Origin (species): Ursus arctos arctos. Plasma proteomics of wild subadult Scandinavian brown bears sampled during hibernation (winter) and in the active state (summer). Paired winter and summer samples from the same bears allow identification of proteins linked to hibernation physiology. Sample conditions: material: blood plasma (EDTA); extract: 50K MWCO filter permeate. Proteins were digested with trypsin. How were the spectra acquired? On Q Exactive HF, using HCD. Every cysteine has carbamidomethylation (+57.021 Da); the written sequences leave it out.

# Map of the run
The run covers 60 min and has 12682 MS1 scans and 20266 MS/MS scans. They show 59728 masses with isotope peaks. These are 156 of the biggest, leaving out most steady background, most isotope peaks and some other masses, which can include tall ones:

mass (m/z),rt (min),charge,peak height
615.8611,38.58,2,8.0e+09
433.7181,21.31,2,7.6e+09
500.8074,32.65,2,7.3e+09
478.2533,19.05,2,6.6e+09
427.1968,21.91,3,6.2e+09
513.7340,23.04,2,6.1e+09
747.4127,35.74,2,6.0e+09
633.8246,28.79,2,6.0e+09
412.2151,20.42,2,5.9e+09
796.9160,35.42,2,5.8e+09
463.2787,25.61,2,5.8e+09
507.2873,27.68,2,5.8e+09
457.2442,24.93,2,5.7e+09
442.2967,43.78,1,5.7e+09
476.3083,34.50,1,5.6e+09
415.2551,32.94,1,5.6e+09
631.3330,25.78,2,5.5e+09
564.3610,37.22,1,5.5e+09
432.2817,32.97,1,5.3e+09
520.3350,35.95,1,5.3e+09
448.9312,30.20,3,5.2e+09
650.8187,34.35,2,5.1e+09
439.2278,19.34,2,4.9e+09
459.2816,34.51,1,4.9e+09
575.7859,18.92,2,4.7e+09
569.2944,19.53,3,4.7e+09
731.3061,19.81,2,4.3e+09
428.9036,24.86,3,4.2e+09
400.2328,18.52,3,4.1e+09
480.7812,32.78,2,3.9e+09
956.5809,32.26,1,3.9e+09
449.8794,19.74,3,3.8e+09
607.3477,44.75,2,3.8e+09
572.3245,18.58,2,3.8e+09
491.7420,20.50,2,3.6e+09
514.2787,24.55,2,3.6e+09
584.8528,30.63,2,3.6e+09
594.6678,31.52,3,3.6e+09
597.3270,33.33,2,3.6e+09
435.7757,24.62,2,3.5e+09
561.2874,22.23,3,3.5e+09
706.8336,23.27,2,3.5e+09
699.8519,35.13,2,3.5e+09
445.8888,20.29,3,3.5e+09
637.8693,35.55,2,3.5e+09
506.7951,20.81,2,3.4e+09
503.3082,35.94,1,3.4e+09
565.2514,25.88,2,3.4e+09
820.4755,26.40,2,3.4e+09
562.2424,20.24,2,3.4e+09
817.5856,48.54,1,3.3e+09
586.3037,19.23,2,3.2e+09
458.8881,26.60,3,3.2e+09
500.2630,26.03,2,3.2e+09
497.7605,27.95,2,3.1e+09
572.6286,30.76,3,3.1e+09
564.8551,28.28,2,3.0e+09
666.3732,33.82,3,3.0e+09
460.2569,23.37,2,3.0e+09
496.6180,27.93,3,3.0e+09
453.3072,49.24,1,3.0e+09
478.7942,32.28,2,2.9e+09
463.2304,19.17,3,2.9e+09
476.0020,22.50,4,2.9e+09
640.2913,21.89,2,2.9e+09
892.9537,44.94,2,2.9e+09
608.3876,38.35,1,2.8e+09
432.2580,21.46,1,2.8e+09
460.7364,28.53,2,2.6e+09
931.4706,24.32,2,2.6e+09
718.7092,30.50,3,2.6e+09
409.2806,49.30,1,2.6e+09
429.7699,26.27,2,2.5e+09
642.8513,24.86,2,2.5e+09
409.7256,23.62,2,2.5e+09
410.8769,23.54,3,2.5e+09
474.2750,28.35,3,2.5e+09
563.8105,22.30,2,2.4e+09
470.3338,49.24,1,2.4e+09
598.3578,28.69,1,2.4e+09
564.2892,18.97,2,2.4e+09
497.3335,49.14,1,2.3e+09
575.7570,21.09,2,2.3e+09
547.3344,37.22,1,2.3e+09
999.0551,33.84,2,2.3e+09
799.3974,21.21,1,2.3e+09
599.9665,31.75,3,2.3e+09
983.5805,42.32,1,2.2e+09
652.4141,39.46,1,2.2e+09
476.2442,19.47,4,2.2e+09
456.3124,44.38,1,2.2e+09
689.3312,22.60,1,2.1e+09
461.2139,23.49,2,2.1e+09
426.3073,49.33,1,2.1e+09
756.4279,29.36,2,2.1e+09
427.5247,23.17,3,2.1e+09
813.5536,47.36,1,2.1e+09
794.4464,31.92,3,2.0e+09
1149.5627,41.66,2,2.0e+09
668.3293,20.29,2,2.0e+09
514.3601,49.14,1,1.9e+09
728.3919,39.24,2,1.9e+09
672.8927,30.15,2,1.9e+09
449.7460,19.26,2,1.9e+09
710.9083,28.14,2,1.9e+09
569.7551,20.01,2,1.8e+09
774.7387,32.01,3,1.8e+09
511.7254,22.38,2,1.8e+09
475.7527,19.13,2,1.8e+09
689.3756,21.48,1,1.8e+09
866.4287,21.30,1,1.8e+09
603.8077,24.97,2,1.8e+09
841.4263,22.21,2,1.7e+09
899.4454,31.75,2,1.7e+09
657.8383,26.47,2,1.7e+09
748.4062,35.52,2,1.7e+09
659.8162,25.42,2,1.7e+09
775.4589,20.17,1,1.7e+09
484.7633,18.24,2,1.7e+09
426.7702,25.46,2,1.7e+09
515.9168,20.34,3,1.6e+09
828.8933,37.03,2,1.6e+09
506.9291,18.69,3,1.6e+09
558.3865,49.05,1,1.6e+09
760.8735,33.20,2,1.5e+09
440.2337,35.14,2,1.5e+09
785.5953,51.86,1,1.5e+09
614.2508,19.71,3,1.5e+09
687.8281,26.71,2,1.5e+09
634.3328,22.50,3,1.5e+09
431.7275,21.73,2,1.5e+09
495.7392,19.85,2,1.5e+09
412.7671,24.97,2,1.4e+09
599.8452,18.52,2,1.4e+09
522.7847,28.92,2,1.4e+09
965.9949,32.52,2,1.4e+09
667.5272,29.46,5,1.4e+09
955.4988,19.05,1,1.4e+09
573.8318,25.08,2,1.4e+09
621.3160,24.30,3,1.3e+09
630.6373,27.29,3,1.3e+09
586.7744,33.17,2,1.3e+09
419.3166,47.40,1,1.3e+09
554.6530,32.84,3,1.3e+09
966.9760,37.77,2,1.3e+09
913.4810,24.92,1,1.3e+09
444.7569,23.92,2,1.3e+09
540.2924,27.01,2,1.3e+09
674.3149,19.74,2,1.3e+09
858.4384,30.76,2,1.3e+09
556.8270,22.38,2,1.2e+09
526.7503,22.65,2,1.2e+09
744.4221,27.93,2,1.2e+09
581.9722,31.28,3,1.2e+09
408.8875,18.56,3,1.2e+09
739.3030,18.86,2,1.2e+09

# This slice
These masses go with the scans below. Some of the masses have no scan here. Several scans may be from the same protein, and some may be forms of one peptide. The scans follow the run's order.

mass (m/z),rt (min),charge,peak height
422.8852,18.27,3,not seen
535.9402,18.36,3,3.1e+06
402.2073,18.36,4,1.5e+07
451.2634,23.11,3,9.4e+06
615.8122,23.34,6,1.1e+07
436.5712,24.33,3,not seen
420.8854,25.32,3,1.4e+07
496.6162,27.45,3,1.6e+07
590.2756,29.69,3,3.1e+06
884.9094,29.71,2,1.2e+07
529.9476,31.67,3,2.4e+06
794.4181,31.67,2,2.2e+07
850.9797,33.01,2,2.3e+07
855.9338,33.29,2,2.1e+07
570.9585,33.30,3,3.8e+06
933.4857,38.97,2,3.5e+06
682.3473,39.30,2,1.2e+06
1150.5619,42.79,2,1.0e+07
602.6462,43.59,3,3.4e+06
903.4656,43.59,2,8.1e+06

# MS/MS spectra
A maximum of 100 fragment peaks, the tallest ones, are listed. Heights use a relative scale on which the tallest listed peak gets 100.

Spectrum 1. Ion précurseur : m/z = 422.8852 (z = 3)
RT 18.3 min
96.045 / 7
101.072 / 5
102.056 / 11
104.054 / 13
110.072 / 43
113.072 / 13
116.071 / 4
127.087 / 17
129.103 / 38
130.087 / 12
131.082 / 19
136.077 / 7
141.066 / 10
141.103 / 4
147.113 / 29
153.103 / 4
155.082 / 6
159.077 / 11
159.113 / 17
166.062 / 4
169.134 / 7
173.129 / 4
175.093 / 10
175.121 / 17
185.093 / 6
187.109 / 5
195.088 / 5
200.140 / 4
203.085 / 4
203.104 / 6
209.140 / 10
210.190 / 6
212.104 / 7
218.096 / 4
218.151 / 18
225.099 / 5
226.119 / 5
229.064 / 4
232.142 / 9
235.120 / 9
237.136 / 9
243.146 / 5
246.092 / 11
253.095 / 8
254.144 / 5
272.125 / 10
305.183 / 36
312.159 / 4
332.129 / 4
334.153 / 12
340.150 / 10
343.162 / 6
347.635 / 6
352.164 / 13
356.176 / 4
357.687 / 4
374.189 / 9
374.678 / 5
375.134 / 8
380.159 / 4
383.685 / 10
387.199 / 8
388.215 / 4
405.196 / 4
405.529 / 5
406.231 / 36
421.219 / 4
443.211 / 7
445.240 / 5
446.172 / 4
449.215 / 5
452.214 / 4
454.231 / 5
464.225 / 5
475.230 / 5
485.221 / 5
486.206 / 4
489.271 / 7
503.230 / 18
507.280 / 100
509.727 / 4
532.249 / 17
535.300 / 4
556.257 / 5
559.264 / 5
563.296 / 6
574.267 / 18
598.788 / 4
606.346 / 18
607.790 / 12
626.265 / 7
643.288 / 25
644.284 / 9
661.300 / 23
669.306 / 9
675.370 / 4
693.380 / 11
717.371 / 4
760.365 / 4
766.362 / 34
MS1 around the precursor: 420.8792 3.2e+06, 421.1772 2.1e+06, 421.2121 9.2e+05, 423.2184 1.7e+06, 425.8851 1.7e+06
Proposed sequence: KNMEASVTTSAK
Reliability: high, 99%
Not ruled out: nothing close
Source protein: Apolipoprotein B (APOB, A0A452SJS0, Ursus americanus)
Peaks accounted for: 102.056 [immonium E], 104.054 [immonium M], 113.072 [b2-H2O++], 129.103 [y1-H2O], 130.087 [y1-NH3], 131.082 [AS-CO internal], 141.066 [AS-H2O internal], 147.113 [y1], 159.077 [AS internal], 159.113 [SV-CO internal], 185.093 [TT-H2O internal], 187.109 [SV internal], 200.140 [y2-H2O], 203.104 [TT internal], 218.096 [NM-CO internal], 218.151 [y2], 226.119 [b2-NH3], 243.146 [b2], 246.092 [NM internal], 254.144 [y5++], 305.183 [y3], 332.129 [MEA internal], 356.176 [b3-H2O], 374.189 [b3], 375.134 [NME internal], 406.231 [y4], 446.172 [NMEA internal], 485.221 [b4-H2O], 486.206 [b4-NH3], 489.271 [y5-H2O], 503.230 [b4], 507.280 [y5], 556.257 [b5-H2O], 574.267 [b5], 606.346 [y6], 643.288 [b6-H2O], 661.300 [b6], 675.370 [y7-H2O], 693.380 [y7], 760.365 [b7]

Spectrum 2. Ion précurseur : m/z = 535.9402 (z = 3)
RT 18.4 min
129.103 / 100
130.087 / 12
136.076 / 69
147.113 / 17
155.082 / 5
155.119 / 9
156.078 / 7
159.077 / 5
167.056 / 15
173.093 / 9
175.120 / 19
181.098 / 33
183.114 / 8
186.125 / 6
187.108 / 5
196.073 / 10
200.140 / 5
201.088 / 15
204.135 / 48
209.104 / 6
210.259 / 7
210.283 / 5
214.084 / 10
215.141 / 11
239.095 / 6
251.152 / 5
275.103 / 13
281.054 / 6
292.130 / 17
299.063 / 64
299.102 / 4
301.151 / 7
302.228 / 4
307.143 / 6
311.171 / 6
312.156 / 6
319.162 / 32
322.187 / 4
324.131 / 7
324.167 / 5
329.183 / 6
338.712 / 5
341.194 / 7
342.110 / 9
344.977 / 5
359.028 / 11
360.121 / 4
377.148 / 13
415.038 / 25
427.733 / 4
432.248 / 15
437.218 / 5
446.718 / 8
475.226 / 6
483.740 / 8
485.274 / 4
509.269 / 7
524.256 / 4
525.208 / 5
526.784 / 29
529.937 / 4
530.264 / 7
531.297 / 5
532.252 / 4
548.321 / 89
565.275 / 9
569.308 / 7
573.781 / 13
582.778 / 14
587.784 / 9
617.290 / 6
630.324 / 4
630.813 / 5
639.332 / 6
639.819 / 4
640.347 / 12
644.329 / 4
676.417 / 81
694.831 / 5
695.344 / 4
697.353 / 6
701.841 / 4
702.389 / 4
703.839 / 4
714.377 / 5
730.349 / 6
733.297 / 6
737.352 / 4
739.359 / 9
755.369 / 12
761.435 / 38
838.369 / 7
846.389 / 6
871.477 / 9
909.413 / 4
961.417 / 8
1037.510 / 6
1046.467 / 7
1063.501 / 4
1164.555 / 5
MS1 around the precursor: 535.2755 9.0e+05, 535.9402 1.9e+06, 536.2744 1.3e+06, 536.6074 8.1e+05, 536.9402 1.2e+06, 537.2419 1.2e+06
Proposed sequence: KAEITGNHDAHLN(deam)GK
Reliability: high, 99%
Not ruled out: nothing close
Source protein: Apolipoprotein B (APOB, A0A452SJS0, Ursus americanus)
Peaks accounted for: 129.103 [y1-H2O], 130.087 [y1-NH3], 147.113 [y1], 183.114 [b2-NH3], 186.125 [y2-H2O], 187.108 [y2-NH3], 200.140 [b2], 204.135 [y2], 301.151 [y3-H2O], 311.171 [b3-H2O], 312.156 [b3-NH3], 319.162 [y3], 322.187 [AHL internal], 324.131 [HDA internal], 329.183 [b3], 432.248 [y4], 437.218 [DAHL internal], 446.718 [y8++], 475.226 [b9-NH3++], 483.740 [b9++], 529.937 [prec-H2O+++], 530.264 [prec-NH3+++], 532.252 [y10++], 569.308 [y5], 582.778 [y11++], 587.784 [b11++], 630.813 [y12-NH3++], 640.347 [y6], 644.329 [b12++], 694.831 [y13-H2O++], 697.353 [b7-NH3], 701.841 [b13++], 703.839 [y13++], 714.377 [b7], 730.349 [b14++], 737.352 [y7-H2O], 739.359 [y14++], 755.369 [y7], 1037.510 [b10], 1046.467 [y10-NH3], 1063.501 [y10], 1164.555 [y11]

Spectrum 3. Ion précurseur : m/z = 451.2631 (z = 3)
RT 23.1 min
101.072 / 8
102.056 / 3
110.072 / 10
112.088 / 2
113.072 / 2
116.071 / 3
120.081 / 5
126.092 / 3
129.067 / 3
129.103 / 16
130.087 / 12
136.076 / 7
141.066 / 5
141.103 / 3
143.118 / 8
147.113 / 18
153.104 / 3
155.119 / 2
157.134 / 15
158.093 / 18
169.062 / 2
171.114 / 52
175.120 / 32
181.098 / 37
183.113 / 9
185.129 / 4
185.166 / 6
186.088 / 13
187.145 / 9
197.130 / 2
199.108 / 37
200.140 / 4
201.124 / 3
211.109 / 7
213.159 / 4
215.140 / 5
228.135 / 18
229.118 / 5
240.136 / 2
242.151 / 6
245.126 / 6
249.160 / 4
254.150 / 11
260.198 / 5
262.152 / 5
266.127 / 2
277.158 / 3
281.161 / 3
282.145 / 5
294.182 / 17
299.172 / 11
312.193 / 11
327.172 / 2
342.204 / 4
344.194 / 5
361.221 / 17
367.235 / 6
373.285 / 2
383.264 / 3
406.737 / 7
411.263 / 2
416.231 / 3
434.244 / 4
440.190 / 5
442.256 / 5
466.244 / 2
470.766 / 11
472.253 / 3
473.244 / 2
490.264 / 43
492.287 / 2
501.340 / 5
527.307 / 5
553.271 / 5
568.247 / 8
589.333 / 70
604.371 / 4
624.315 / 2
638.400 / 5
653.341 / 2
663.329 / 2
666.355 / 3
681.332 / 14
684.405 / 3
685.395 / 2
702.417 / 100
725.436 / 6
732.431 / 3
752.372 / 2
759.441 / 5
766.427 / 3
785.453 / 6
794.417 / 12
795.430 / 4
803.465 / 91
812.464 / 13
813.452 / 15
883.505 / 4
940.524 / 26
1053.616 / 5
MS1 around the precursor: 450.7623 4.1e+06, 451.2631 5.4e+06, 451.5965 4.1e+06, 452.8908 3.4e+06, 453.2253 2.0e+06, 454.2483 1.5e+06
Proposed sequence: INALGASSHQLIK
Reliability: high, 99%
Not ruled out: nothing close
Source protein: Apolipoprotein B (APOB, A0A452SJS0, Ursus americanus)
Peaks accounted for: 101.072 [immonium Q], 110.072 [immonium H], 129.103 [y1-H2O], 130.087 [y1-NH3], 147.113 [y1], 187.145 [y3++], 200.140 [a2], 211.109 [b2-NH3], 228.135 [b2], 260.198 [y2], 281.161 [b3-H2O], 282.145 [b3-NH3], 299.172 [b3], 373.285 [y3], 406.737 [y7++], 442.256 [y8++], 470.766 [y9++], 501.340 [y4], 527.307 [y10++], 638.400 [y5], 725.436 [y6], 812.464 [y7], 883.505 [y8], 940.524 [y9], 1053.616 [y10]

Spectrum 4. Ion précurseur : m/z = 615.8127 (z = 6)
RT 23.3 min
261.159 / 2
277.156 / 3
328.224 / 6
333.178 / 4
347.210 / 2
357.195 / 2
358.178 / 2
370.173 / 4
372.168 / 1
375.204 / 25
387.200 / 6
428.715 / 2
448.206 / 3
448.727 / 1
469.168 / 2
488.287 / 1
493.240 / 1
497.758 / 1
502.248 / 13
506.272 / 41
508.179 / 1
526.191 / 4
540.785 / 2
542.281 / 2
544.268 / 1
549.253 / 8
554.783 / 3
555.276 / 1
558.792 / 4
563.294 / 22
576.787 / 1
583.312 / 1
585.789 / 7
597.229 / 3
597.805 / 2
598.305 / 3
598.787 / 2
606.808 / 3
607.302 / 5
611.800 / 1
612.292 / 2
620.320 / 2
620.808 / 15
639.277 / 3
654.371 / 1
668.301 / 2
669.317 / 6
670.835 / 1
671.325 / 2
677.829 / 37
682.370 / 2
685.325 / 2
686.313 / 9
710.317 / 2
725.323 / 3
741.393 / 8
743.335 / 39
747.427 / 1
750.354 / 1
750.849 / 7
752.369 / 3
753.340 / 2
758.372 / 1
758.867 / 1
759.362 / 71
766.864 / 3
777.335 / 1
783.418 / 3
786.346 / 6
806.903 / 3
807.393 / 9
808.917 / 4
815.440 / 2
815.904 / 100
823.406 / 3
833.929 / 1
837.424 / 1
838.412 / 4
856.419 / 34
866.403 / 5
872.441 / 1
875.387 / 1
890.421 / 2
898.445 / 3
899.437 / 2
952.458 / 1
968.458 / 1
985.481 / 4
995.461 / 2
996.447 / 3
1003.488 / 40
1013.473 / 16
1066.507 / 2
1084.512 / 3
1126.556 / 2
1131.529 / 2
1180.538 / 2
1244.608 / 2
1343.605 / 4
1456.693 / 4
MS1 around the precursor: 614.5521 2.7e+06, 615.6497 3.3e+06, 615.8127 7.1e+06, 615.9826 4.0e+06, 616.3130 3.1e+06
Proposed sequence: unknown

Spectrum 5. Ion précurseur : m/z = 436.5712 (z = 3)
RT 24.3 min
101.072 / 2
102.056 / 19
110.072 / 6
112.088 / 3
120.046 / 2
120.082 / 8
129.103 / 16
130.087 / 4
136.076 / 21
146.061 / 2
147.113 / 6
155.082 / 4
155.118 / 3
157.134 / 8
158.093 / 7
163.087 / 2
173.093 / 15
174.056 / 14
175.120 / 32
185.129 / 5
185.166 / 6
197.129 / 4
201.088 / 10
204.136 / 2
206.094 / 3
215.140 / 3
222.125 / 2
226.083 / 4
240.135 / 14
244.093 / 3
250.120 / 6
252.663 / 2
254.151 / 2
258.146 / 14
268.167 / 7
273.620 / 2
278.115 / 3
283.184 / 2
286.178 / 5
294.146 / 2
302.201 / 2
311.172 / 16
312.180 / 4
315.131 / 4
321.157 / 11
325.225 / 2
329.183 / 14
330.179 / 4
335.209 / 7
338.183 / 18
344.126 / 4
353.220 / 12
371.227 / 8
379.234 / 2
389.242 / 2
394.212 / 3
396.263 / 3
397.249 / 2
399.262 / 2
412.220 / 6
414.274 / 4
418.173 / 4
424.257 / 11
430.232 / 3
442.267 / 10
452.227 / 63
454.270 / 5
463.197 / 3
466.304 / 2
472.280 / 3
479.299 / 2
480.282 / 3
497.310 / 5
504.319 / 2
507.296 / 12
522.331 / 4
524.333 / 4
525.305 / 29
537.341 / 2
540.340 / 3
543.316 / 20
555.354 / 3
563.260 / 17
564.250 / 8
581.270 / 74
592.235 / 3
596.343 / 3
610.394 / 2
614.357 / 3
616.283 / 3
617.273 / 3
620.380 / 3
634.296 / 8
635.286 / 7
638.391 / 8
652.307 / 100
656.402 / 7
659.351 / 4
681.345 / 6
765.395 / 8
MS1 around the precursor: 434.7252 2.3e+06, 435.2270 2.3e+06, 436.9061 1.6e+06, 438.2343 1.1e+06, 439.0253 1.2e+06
Proposed sequence: EKLTALAENYR
Reliability: high, 99%
Not ruled out: nothing close
Source protein: Apolipoprotein B (APOB, A0A452SJS0, Ursus americanus)
Peaks accounted for: 102.056 [a1], 112.088 [immonium R-NH3], 136.076 [immonium Y], 155.082 [TA-H2O internal], 157.134 [AL-CO internal], 158.093 [y1-NH3], 173.093 [TA internal], 175.120 [y1], 185.129 [AL internal], 197.129 [LT-H2O internal], 201.088 [AE internal], 215.140 [LT internal], 226.083 [EN-H2O internal], 240.135 [b2-H2O], 244.093 [EN internal], 250.120 [NY-CO internal], 258.146 [b2], 268.167 [LTA-H2O internal], 278.115 [NY internal], 286.178 [LTA internal], 315.131 [AEN internal], 321.157 [y2-NH3], 338.183 [y2], 353.220 [b3-H2O], 371.227 [b3], 399.262 [LTAL internal], 414.274 [KLTA internal], 452.227 [y3], 454.270 [b4-H2O], 472.280 [b4], 525.305 [b5-H2O], 543.316 [b5], 563.260 [y4-H2O], 581.270 [y4], 634.296 [y5-H2O], 635.286 [y5-NH3], 638.391 [b6-H2O], 652.307 [y5], 656.402 [b6], 765.395 [y6]

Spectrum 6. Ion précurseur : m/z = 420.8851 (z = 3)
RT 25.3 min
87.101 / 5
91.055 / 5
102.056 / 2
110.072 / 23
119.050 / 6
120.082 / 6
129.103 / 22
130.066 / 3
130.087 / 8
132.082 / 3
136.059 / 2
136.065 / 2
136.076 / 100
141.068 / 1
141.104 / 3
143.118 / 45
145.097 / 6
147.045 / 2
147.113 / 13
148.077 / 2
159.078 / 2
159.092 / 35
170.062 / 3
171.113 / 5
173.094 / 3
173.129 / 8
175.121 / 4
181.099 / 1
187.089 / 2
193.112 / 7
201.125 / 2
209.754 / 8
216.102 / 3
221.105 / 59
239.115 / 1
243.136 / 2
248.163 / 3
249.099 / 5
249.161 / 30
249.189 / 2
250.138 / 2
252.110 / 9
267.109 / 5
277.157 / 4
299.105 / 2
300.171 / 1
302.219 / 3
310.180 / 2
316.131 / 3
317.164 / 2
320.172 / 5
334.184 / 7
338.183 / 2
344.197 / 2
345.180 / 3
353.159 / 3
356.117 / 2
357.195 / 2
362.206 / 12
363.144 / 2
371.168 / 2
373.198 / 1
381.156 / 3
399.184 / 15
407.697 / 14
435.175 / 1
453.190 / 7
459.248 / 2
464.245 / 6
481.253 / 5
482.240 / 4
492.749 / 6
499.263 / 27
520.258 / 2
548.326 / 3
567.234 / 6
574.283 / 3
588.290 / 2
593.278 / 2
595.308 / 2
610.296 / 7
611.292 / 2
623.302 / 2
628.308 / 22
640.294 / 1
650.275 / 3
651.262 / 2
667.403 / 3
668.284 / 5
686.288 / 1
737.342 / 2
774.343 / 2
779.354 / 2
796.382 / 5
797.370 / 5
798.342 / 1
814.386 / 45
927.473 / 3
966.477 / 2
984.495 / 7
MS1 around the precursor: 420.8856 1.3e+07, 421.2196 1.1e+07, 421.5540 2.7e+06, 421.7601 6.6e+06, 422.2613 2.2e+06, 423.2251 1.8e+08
Proposed sequence: IYGIWEHNTK
Reliability: high, 99%
Not ruled out: nothing close
Source protein: Apolipoprotein B (APOB, A0A452SJS0, Ursus americanus)
Peaks accounted for: 102.056 [immonium E], 110.072 [immonium H], 129.103 [y1-H2O], 130.087 [y1-NH3], 136.076 [immonium Y], 143.118 [GI-CO internal], 147.113 [y1], 159.092 [immonium W], 171.113 [GI internal], 173.094 [y3-NH3++], 239.115 [EH-CO internal], 248.163 [y2], 249.099 [EH-H2O internal], 249.161 [a2], 250.138 [y4++], 252.110 [HN internal], 267.109 [EH internal], 277.157 [b2], 300.171 [IW internal], 316.131 [WE internal], 334.184 [b3], 344.197 [y3-H2O], 345.180 [y3-NH3], 353.159 [HNT internal], 357.195 [GIW internal], 362.206 [y3], 363.144 [EHN-H2O internal], 381.156 [EHN internal], 399.184 [y6-NH3++], 407.697 [y6++], 453.190 [WEH internal], 464.245 [y7++], 481.253 [y4-H2O], 482.240 [y4-NH3], 492.749 [y8++], 499.263 [y4], 520.258 [YGIW internal], 567.234 [WEHN internal], 574.283 [y9++], 610.296 [y5-H2O], 611.292 [y5-NH3], 628.308 [y5], 796.382 [y6-H2O], 797.370 [y6-NH3], 814.386 [y6], 927.473 [y7], 966.477 [y8-H2O], 984.495 [y8]

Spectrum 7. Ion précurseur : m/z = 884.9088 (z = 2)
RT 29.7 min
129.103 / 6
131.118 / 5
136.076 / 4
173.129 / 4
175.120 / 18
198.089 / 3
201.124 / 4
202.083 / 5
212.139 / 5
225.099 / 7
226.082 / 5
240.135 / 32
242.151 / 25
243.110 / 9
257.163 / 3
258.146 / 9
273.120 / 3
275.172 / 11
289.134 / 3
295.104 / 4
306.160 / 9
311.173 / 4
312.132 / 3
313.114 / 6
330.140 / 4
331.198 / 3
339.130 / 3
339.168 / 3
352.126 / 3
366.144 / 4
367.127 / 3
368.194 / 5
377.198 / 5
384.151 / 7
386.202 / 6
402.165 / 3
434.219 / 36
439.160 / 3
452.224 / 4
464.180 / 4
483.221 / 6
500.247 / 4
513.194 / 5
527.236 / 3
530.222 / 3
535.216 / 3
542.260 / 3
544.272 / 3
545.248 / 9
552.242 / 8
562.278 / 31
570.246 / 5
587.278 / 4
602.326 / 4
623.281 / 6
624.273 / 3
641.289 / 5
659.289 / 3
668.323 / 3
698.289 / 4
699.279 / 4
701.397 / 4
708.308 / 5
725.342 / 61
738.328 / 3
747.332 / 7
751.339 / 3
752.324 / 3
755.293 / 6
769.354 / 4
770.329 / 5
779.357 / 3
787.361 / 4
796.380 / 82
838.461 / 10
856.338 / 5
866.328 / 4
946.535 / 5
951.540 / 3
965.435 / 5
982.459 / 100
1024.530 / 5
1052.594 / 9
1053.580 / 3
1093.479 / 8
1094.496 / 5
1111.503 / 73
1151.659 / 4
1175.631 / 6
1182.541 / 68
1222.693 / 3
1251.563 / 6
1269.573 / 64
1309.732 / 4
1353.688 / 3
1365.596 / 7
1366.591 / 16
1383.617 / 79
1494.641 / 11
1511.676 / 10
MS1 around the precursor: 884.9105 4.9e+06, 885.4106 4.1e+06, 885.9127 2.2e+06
Proposed sequence: GSLQNSAEWAYQGAMR
Reliability: high, 99%
Not ruled out: nothing close
Source protein: Apolipoprotein B (APOB, A0A452SJS0, Ursus americanus)
Peaks accounted for: 136.076 [immonium Y], 173.129 [SL-CO internal], 175.120 [y1], 201.124 [SL internal], 202.083 [NS internal], 240.135 [b3-H2O], 242.151 [LQ internal], 243.110 [QN internal], 258.146 [b3], 273.120 [NSA internal], 289.134 [y2-NH3], 306.160 [y2], 312.132 [QNS-H2O internal], 330.140 [QNS internal], 368.194 [b4-H2O], 377.198 [y3], 386.202 [b4], 402.165 [NSAE internal], 434.219 [y4], 483.221 [b5-NH3], 500.247 [b5], 545.248 [y5-NH3], 562.278 [y5], 587.278 [b6], 641.289 [b7-NH3], 725.342 [y6], 747.332 [y13-H2O++], 769.354 [b8-H2O], 770.329 [b8-NH3], 779.357 [y7-NH3], 787.361 [b8], 796.380 [y7], 965.435 [y8-NH3], 982.459 [y8], 1111.503 [y9], 1182.541 [y10], 1251.563 [y11-H2O], 1269.573 [y11], 1365.596 [y12-H2O], 1366.591 [y12-NH3], 1383.617 [y12], 1494.641 [y13-NH3], 1511.676 [y13]

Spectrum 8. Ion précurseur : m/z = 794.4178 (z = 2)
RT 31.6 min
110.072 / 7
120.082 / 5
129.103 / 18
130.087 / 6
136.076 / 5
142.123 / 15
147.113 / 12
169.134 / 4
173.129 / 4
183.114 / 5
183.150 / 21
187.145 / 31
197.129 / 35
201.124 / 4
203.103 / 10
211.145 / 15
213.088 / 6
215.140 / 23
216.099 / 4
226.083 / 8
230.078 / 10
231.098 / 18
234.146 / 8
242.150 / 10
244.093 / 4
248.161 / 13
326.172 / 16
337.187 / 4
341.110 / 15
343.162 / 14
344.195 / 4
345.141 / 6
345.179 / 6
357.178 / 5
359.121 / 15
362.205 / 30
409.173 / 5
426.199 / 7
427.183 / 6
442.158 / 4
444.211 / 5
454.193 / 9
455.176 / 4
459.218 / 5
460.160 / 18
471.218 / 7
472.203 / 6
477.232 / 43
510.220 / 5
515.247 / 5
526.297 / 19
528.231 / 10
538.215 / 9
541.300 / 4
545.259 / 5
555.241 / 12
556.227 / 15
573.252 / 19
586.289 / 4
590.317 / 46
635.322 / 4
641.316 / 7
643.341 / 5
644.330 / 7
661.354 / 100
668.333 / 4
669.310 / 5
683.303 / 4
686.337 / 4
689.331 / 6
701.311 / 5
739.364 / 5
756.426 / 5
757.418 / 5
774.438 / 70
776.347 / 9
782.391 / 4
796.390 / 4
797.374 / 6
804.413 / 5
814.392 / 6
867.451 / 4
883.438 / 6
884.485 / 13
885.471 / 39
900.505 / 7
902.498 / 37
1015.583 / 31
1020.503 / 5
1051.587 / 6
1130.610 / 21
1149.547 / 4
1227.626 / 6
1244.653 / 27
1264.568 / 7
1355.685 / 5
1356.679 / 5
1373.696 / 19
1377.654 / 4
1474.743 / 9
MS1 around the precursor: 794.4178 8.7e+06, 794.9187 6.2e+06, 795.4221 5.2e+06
Proposed sequence: ITENDLQIALDNTK
Reliability: high, 99%
Not ruled out: nothing close
Source protein: Apolipoprotein B (APOB, A0A452SJS0, Ursus americanus)
Peaks accounted for: 129.103 [y1-H2O], 130.087 [y1-NH3], 147.113 [y1], 187.145 [a2], 197.129 [b2-H2O], 203.103 [TE-CO internal], 213.088 [TE-H2O internal], 215.140 [b2], 216.099 [NT internal], 226.083 [EN-H2O internal], 230.078 [ND internal], 231.098 [TE internal], 242.150 [LQ internal], 244.093 [EN internal], 248.161 [y2], 326.172 [b3-H2O], 341.110 [END-H2O internal], 343.162 [NDL internal], 344.195 [y3-H2O], 345.141 [TEN internal], 345.179 [y3-NH3], 357.178 [DLQ internal], 359.121 [END internal], 362.205 [y3], 444.211 [LDNT internal], 459.218 [y4-H2O], 472.203 [ENDL internal], 477.232 [y4], 545.259 [a5], 555.241 [b5-H2O], 556.227 [b5-NH3], 573.252 [b5], 590.317 [y5], 643.341 [y6-H2O], 644.330 [y6-NH3], 661.354 [y6], 668.333 [b6-H2O], 669.310 [b6-NH3], 686.337 [b6], 756.426 [y7-H2O], 757.418 [y7-NH3], 774.438 [y7], 796.390 [b7-H2O], 797.374 [b7-NH3], 814.392 [b7], 884.485 [y8-H2O], 885.471 [y8-NH3], 902.498 [y8], 1015.583 [y9], 1130.610 [y10], 1227.626 [y11-NH3], 1244.653 [y11], 1355.685 [y12-H2O], 1356.679 [y12-NH3], 1373.696 [y12], 1474.743 [y13]

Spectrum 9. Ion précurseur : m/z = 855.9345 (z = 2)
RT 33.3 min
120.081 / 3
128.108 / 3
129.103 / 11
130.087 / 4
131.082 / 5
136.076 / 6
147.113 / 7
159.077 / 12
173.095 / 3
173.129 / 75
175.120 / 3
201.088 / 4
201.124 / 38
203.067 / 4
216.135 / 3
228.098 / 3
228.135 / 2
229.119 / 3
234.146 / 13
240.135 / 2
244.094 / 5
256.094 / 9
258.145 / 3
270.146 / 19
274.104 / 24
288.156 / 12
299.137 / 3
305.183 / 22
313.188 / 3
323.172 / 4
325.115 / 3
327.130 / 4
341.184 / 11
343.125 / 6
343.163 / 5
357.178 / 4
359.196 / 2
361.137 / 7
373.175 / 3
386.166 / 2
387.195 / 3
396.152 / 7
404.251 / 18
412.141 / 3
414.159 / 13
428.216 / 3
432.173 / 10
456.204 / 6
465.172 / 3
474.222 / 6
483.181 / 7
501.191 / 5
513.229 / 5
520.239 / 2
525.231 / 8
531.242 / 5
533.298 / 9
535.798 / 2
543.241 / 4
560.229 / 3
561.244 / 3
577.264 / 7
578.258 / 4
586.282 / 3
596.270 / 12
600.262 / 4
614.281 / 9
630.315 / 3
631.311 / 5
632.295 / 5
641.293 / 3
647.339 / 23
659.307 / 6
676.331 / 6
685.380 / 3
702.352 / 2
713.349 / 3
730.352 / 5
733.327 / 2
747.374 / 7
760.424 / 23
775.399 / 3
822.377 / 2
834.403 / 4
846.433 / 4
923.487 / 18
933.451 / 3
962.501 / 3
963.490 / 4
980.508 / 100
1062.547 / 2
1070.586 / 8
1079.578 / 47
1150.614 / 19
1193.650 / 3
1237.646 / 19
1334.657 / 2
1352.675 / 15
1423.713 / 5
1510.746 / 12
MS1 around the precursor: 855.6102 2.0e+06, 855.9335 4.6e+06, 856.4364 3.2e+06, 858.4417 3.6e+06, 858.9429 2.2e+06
Proposed sequence: SISADSAVGYLNEVASK
Reliability: high, 99%
Not ruled out: nothing close
Source protein: Apolipoprotein B (APOB, A0A452SJS0, Ursus americanus)
Peaks accounted for: 129.103 [y1-H2O], 130.087 [y1-NH3], 131.082 [SA-CO internal], 136.076 [immonium Y], 147.113 [y1], 159.077 [SA internal], 173.129 [a2], 201.124 [b2], 203.067 [DS internal], 216.135 [y2-H2O], 228.135 [LN internal], 229.119 [EV internal], 234.146 [y2], 240.135 [SAV-H2O internal], 244.094 [NE internal], 256.094 [SAD-H2O internal], 258.145 [SAV internal], 270.146 [b3-H2O], 274.104 [SAD internal], 288.156 [b3], 305.183 [y3], 341.184 [b4-H2O], 343.163 [NEV internal], 357.178 [LNE internal], 359.196 [b4], 361.137 [SADS internal], 373.175 [DSAV internal], 404.251 [y4], 474.222 [b5], 520.239 [YLNE internal], 533.298 [y5], 543.241 [b6-H2O], 614.281 [b7-H2O], 630.315 [y6-NH3], 632.295 [b7], 647.339 [y6], 713.349 [b8-H2O], 760.424 [y7], 923.487 [y8], 962.501 [y9-H2O], 963.490 [y9-NH3], 980.508 [y9], 1062.547 [y10-NH3], 1079.578 [y10], 1150.614 [y11], 1237.646 [y12], 1334.657 [y13-H2O], 1352.675 [y13], 1423.713 [y14], 1510.746 [y15]

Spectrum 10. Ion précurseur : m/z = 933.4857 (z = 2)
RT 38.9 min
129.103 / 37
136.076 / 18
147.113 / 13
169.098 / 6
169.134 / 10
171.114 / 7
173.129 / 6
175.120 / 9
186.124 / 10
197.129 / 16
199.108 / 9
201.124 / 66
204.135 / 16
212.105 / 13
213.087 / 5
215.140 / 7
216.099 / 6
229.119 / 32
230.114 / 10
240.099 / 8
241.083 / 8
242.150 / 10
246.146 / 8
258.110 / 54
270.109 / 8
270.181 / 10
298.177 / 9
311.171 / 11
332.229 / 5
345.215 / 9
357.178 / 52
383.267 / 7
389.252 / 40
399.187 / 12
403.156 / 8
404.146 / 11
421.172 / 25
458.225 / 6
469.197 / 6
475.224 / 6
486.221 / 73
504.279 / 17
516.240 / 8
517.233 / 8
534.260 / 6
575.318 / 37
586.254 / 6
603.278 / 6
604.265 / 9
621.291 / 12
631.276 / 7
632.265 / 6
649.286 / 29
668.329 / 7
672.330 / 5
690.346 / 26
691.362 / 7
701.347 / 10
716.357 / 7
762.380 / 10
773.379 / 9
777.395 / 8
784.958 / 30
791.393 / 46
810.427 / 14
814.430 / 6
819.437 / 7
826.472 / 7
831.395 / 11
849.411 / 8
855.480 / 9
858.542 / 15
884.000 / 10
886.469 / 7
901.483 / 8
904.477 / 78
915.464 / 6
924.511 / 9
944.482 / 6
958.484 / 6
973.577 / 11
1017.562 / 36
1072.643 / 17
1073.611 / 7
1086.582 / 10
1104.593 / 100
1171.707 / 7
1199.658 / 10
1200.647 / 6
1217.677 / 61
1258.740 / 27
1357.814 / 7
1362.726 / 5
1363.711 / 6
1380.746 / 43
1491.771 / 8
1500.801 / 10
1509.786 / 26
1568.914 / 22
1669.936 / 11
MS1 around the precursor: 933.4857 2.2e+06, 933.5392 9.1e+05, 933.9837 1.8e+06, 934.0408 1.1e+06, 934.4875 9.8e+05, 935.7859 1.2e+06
Proposed sequence: DIQEYLSILTDADGKGK
Reliability: high, 99%
Not ruled out: nothing close
Source protein: Apolipoprotein B (APOB, A0A452SJS0, Ursus americanus)
Peaks accounted for: 129.103 [y1-H2O], 136.076 [immonium Y], 147.113 [y1], 186.124 [y2-H2O], 197.129 [LT-H2O internal], 201.124 [a2], 204.135 [y2], 215.140 [LT internal], 229.119 [b2], 230.114 [QE-CO internal], 240.099 [QE-H2O internal], 242.150 [IQ internal], 258.110 [QE internal], 332.229 [y3], 357.178 [b3], 389.252 [y4], 421.172 [QEY internal], 458.225 [a4], 469.197 [b4-NH3], 486.221 [b4], 504.279 [y5], 534.260 [IQEY internal], 575.318 [y6], 621.291 [a5], 631.276 [b5-H2O], 632.265 [b5-NH3], 649.286 [b5], 672.330 [y7-H2O], 690.346 [y7], 773.379 [y8-H2O], 791.393 [y8], 810.427 [y15-H2O++], 831.395 [b7-H2O], 849.411 [b7], 886.469 [y9-H2O], 904.477 [y9], 944.482 [b8-H2O], 1017.562 [y10], 1086.582 [y11-H2O], 1104.593 [y11], 1199.658 [y12-H2O], 1200.647 [y12-NH3], 1217.677 [y12], 1362.726 [y13-H2O], 1363.711 [y13-NH3], 1380.746 [y13], 1491.771 [y14-H2O], 1509.786 [y14]

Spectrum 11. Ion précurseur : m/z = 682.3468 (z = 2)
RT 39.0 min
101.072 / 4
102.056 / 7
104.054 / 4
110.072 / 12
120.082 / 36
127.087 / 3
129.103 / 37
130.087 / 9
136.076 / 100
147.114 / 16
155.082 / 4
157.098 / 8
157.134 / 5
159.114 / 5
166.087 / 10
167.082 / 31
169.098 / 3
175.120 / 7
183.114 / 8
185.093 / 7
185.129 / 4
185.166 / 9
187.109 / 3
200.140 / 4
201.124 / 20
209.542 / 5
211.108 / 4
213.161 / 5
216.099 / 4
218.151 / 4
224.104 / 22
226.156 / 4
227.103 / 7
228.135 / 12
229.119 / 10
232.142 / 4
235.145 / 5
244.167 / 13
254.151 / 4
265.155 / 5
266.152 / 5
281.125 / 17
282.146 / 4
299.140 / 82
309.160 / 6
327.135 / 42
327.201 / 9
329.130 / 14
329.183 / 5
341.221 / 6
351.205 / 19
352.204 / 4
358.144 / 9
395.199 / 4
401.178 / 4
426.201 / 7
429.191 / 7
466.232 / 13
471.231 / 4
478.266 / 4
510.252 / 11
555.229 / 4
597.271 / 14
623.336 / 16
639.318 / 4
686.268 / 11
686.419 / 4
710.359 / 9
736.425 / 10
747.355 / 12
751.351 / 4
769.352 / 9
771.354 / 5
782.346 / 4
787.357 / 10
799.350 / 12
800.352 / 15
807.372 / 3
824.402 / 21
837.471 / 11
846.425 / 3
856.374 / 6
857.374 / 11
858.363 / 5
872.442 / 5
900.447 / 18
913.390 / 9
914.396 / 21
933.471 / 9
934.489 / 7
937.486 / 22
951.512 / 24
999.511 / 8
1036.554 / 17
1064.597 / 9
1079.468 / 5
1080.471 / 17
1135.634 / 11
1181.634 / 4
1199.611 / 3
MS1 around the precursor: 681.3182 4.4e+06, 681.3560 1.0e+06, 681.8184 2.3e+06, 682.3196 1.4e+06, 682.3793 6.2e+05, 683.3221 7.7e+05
Proposed sequence: YYVINLMDGFK isolated at M+1
Reliability: high, 99%
Not ruled out: nothing close
Source protein: Apolipoprotein B (APOB, A0A452SJS0, Ursus americanus)
Peaks accounted for: 104.054 [immonium M], 120.082 [immonium F], 129.103 [y1-H2O], 130.087 [y1-NH3], 136.076 [immonium Y], 147.114 [y1], 299.140 [y5++], 327.135 [b2], 341.221 [INL internal], 351.205 [y3], 426.201 [b3], 466.232 [y4], 597.271 [y5], 710.359 [y6], 807.372 [y7-NH3], 824.402 [y7], 937.486 [y8], 1036.554 [y9], 1199.611 [y10]

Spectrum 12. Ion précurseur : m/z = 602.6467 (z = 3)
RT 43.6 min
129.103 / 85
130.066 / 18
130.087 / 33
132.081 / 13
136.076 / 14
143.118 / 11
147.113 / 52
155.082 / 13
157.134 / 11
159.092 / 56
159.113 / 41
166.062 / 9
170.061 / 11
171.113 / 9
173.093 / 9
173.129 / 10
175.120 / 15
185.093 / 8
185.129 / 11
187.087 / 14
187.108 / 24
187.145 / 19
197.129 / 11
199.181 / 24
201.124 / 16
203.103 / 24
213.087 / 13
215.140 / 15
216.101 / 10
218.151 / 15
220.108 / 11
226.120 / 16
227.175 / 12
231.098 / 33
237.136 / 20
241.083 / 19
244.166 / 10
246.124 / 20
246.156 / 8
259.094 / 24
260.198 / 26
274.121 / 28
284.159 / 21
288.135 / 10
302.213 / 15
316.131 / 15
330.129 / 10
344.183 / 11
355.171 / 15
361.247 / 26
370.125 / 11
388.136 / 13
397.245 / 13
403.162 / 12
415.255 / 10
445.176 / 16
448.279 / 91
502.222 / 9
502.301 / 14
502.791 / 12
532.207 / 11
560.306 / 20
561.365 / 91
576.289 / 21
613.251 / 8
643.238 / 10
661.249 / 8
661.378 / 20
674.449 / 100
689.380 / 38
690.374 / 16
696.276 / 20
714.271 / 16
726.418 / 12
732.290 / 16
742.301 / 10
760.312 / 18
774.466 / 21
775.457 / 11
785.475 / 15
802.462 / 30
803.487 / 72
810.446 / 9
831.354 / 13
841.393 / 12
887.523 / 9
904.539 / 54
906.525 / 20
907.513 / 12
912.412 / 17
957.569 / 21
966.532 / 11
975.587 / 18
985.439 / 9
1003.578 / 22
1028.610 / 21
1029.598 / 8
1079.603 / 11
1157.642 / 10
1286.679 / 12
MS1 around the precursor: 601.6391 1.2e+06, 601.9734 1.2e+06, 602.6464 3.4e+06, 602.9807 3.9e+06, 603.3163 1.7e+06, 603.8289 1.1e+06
Proposed sequence: VSWEEEAATELLSTLK
Reliability: high, 99%
Not ruled out: nothing close
Source protein: Apolipoprotein B (APOB, A0A452SJS0, Ursus americanus)
Peaks accounted for: 129.103 [y1-H2O], 130.087 [y1-NH3], 147.113 [y1], 155.082 [AT-H2O internal], 159.092 [immonium W], 159.113 [a2], 173.093 [AT internal], 173.129 [LS-CO internal], 187.108 [b2], 187.145 [TL-CO internal], 197.129 [TL-H2O internal], 199.181 [LL-CO internal], 201.124 [LS internal], 203.103 [TE-CO internal], 213.087 [TE-H2O internal], 215.140 [TL internal], 227.175 [LL internal], 231.098 [TE internal], 241.083 [EE-H2O internal], 246.124 [SW-CO internal], 259.094 [EE internal], 260.198 [y2], 274.121 [SW internal], 288.135 [WE-CO internal], 316.131 [WE internal], 330.129 [EEA internal], 344.183 [TEL internal], 355.171 [b3-H2O], 361.247 [y3], 370.125 [EEE-H2O internal], 388.136 [EEE internal], 403.162 [SWE internal], 415.255 [LLST internal], 445.176 [WEE internal], 448.279 [y4], 502.222 [b4], 532.207 [SWEE internal], 561.365 [y5], 674.449 [y6], 742.301 [b6-H2O], 760.312 [b6], 785.475 [y7-H2O], 803.487 [y7], 831.354 [b7], 887.523 [y8-NH3], 904.539 [y8], 957.569 [y9-H2O], 975.587 [y9], 985.439 [b9-H2O], 1028.610 [y10-H2O], 1029.598 [y10-NH3], 1157.642 [y11-H2O], 1286.679 [y12-H2O]

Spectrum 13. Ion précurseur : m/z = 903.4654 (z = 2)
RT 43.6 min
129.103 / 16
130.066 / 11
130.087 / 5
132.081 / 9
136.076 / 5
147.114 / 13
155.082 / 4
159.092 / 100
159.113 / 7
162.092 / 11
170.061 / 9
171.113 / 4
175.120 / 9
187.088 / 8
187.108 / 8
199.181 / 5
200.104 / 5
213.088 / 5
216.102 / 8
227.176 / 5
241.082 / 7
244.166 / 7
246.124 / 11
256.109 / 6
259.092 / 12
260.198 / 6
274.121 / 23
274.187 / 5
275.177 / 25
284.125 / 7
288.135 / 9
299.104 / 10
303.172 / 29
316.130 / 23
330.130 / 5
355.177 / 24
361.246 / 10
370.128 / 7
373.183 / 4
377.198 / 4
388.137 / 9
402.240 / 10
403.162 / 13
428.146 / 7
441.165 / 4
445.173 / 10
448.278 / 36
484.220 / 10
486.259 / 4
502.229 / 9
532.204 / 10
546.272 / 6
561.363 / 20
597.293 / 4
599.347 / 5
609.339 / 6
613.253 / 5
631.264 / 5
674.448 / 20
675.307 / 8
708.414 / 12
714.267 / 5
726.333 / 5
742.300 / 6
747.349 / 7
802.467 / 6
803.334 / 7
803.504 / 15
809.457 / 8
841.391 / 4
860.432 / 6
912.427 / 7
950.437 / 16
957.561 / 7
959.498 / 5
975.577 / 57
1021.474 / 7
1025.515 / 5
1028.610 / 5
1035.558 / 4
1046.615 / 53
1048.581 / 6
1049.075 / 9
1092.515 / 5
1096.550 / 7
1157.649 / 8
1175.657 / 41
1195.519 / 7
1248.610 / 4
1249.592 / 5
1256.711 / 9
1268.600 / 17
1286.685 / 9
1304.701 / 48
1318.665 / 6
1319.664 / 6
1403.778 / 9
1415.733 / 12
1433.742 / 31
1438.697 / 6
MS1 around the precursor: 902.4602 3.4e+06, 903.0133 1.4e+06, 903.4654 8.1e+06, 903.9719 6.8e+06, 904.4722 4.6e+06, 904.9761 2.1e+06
Same neutral mass as scan 12, in a different charge state and at about the same time. Recurring here: that scan's b4, y1, y2, y3, y4, y5, y6 and y9.
Proposed sequence: VSWEEEAATELLSTLK
Reliability: high, 99%
Not ruled out: nothing close
Source protein: Apolipoprotein B (APOB, A0A452SJS0, Ursus americanus)
Peaks accounted for: 129.103 [y1-H2O], 130.087 [y1-NH3], 147.114 [y1], 159.092 [immonium W], 159.113 [a2], 187.108 [b2], 199.181 [LL-CO internal], 227.176 [LL internal], 241.082 [EE-H2O internal], 246.124 [SW-CO internal], 256.109 [SW-H2O internal], 259.092 [EE internal], 260.198 [y2], 274.121 [SW internal], 288.135 [WE-CO internal], 316.130 [WE internal], 330.130 [EEA internal], 355.177 [b3-H2O], 361.246 [y3], 370.128 [EEE-H2O internal], 388.137 [EEE internal], 403.162 [SWE internal], 445.173 [WEE internal], 448.278 [y4], 484.220 [b4-H2O], 502.229 [b4], 532.204 [SWEE internal], 561.363 [y5], 674.448 [y6], 957.561 [y9-H2O], 975.577 [y9], 1028.610 [y10-H2O], 1046.615 [y10], 1157.649 [y11-H2O], 1175.657 [y11], 1286.685 [y12-H2O], 1304.701 [y12], 1415.733 [y13-H2O], 1433.742 [y13]

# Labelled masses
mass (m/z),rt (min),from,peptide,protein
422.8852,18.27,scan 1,KNMEASVTTSAK,APOB
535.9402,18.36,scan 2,KAEITGNHDAHLN(deam)GK,APOB
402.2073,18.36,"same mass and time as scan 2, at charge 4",KAEITGNHDAHLN(deam)GK,APOB
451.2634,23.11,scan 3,INALGASSHQLIK,APOB
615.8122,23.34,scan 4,unlabelled,-
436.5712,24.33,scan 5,EKLTALAENYR,APOB
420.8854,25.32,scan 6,IYGIWEHNTK,APOB
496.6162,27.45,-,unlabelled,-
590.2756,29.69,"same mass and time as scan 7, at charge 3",GSLQNSAEWAYQGAMR,APOB
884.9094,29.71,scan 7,GSLQNSAEWAYQGAMR,APOB
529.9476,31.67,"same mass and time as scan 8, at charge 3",ITENDLQIALDNTK,APOB
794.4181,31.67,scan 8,ITENDLQIALDNTK,APOB
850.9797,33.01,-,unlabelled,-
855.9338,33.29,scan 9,SISADSAVGYLNEVASK,APOB
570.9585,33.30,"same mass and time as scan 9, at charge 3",SISADSAVGYLNEVASK,APOB
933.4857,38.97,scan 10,DIQEYLSILTDADGKGK,APOB
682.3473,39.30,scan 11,YYVINLMDGFK isolated at M+1,APOB
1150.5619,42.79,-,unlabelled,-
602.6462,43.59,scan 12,VSWEEEAATELLSTLK,APOB
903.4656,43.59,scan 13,VSWEEEAATELLSTLK,APOB

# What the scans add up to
- Scans 1, 2, 3, 5, 6, 7, 8, 9, 10, 11, 12 and 13: 11 peptides of Apolipoprotein B (APOB, A0A452SJS0, Ursus americanus). These scans cover residues 2129-2153, 2308-2318, 2323-2335, 3003-3017, 3283-3294, 3423-3432, 3694-3710, 3920-3935, 3970-3985 and 4318-4334 of its 4436 residues.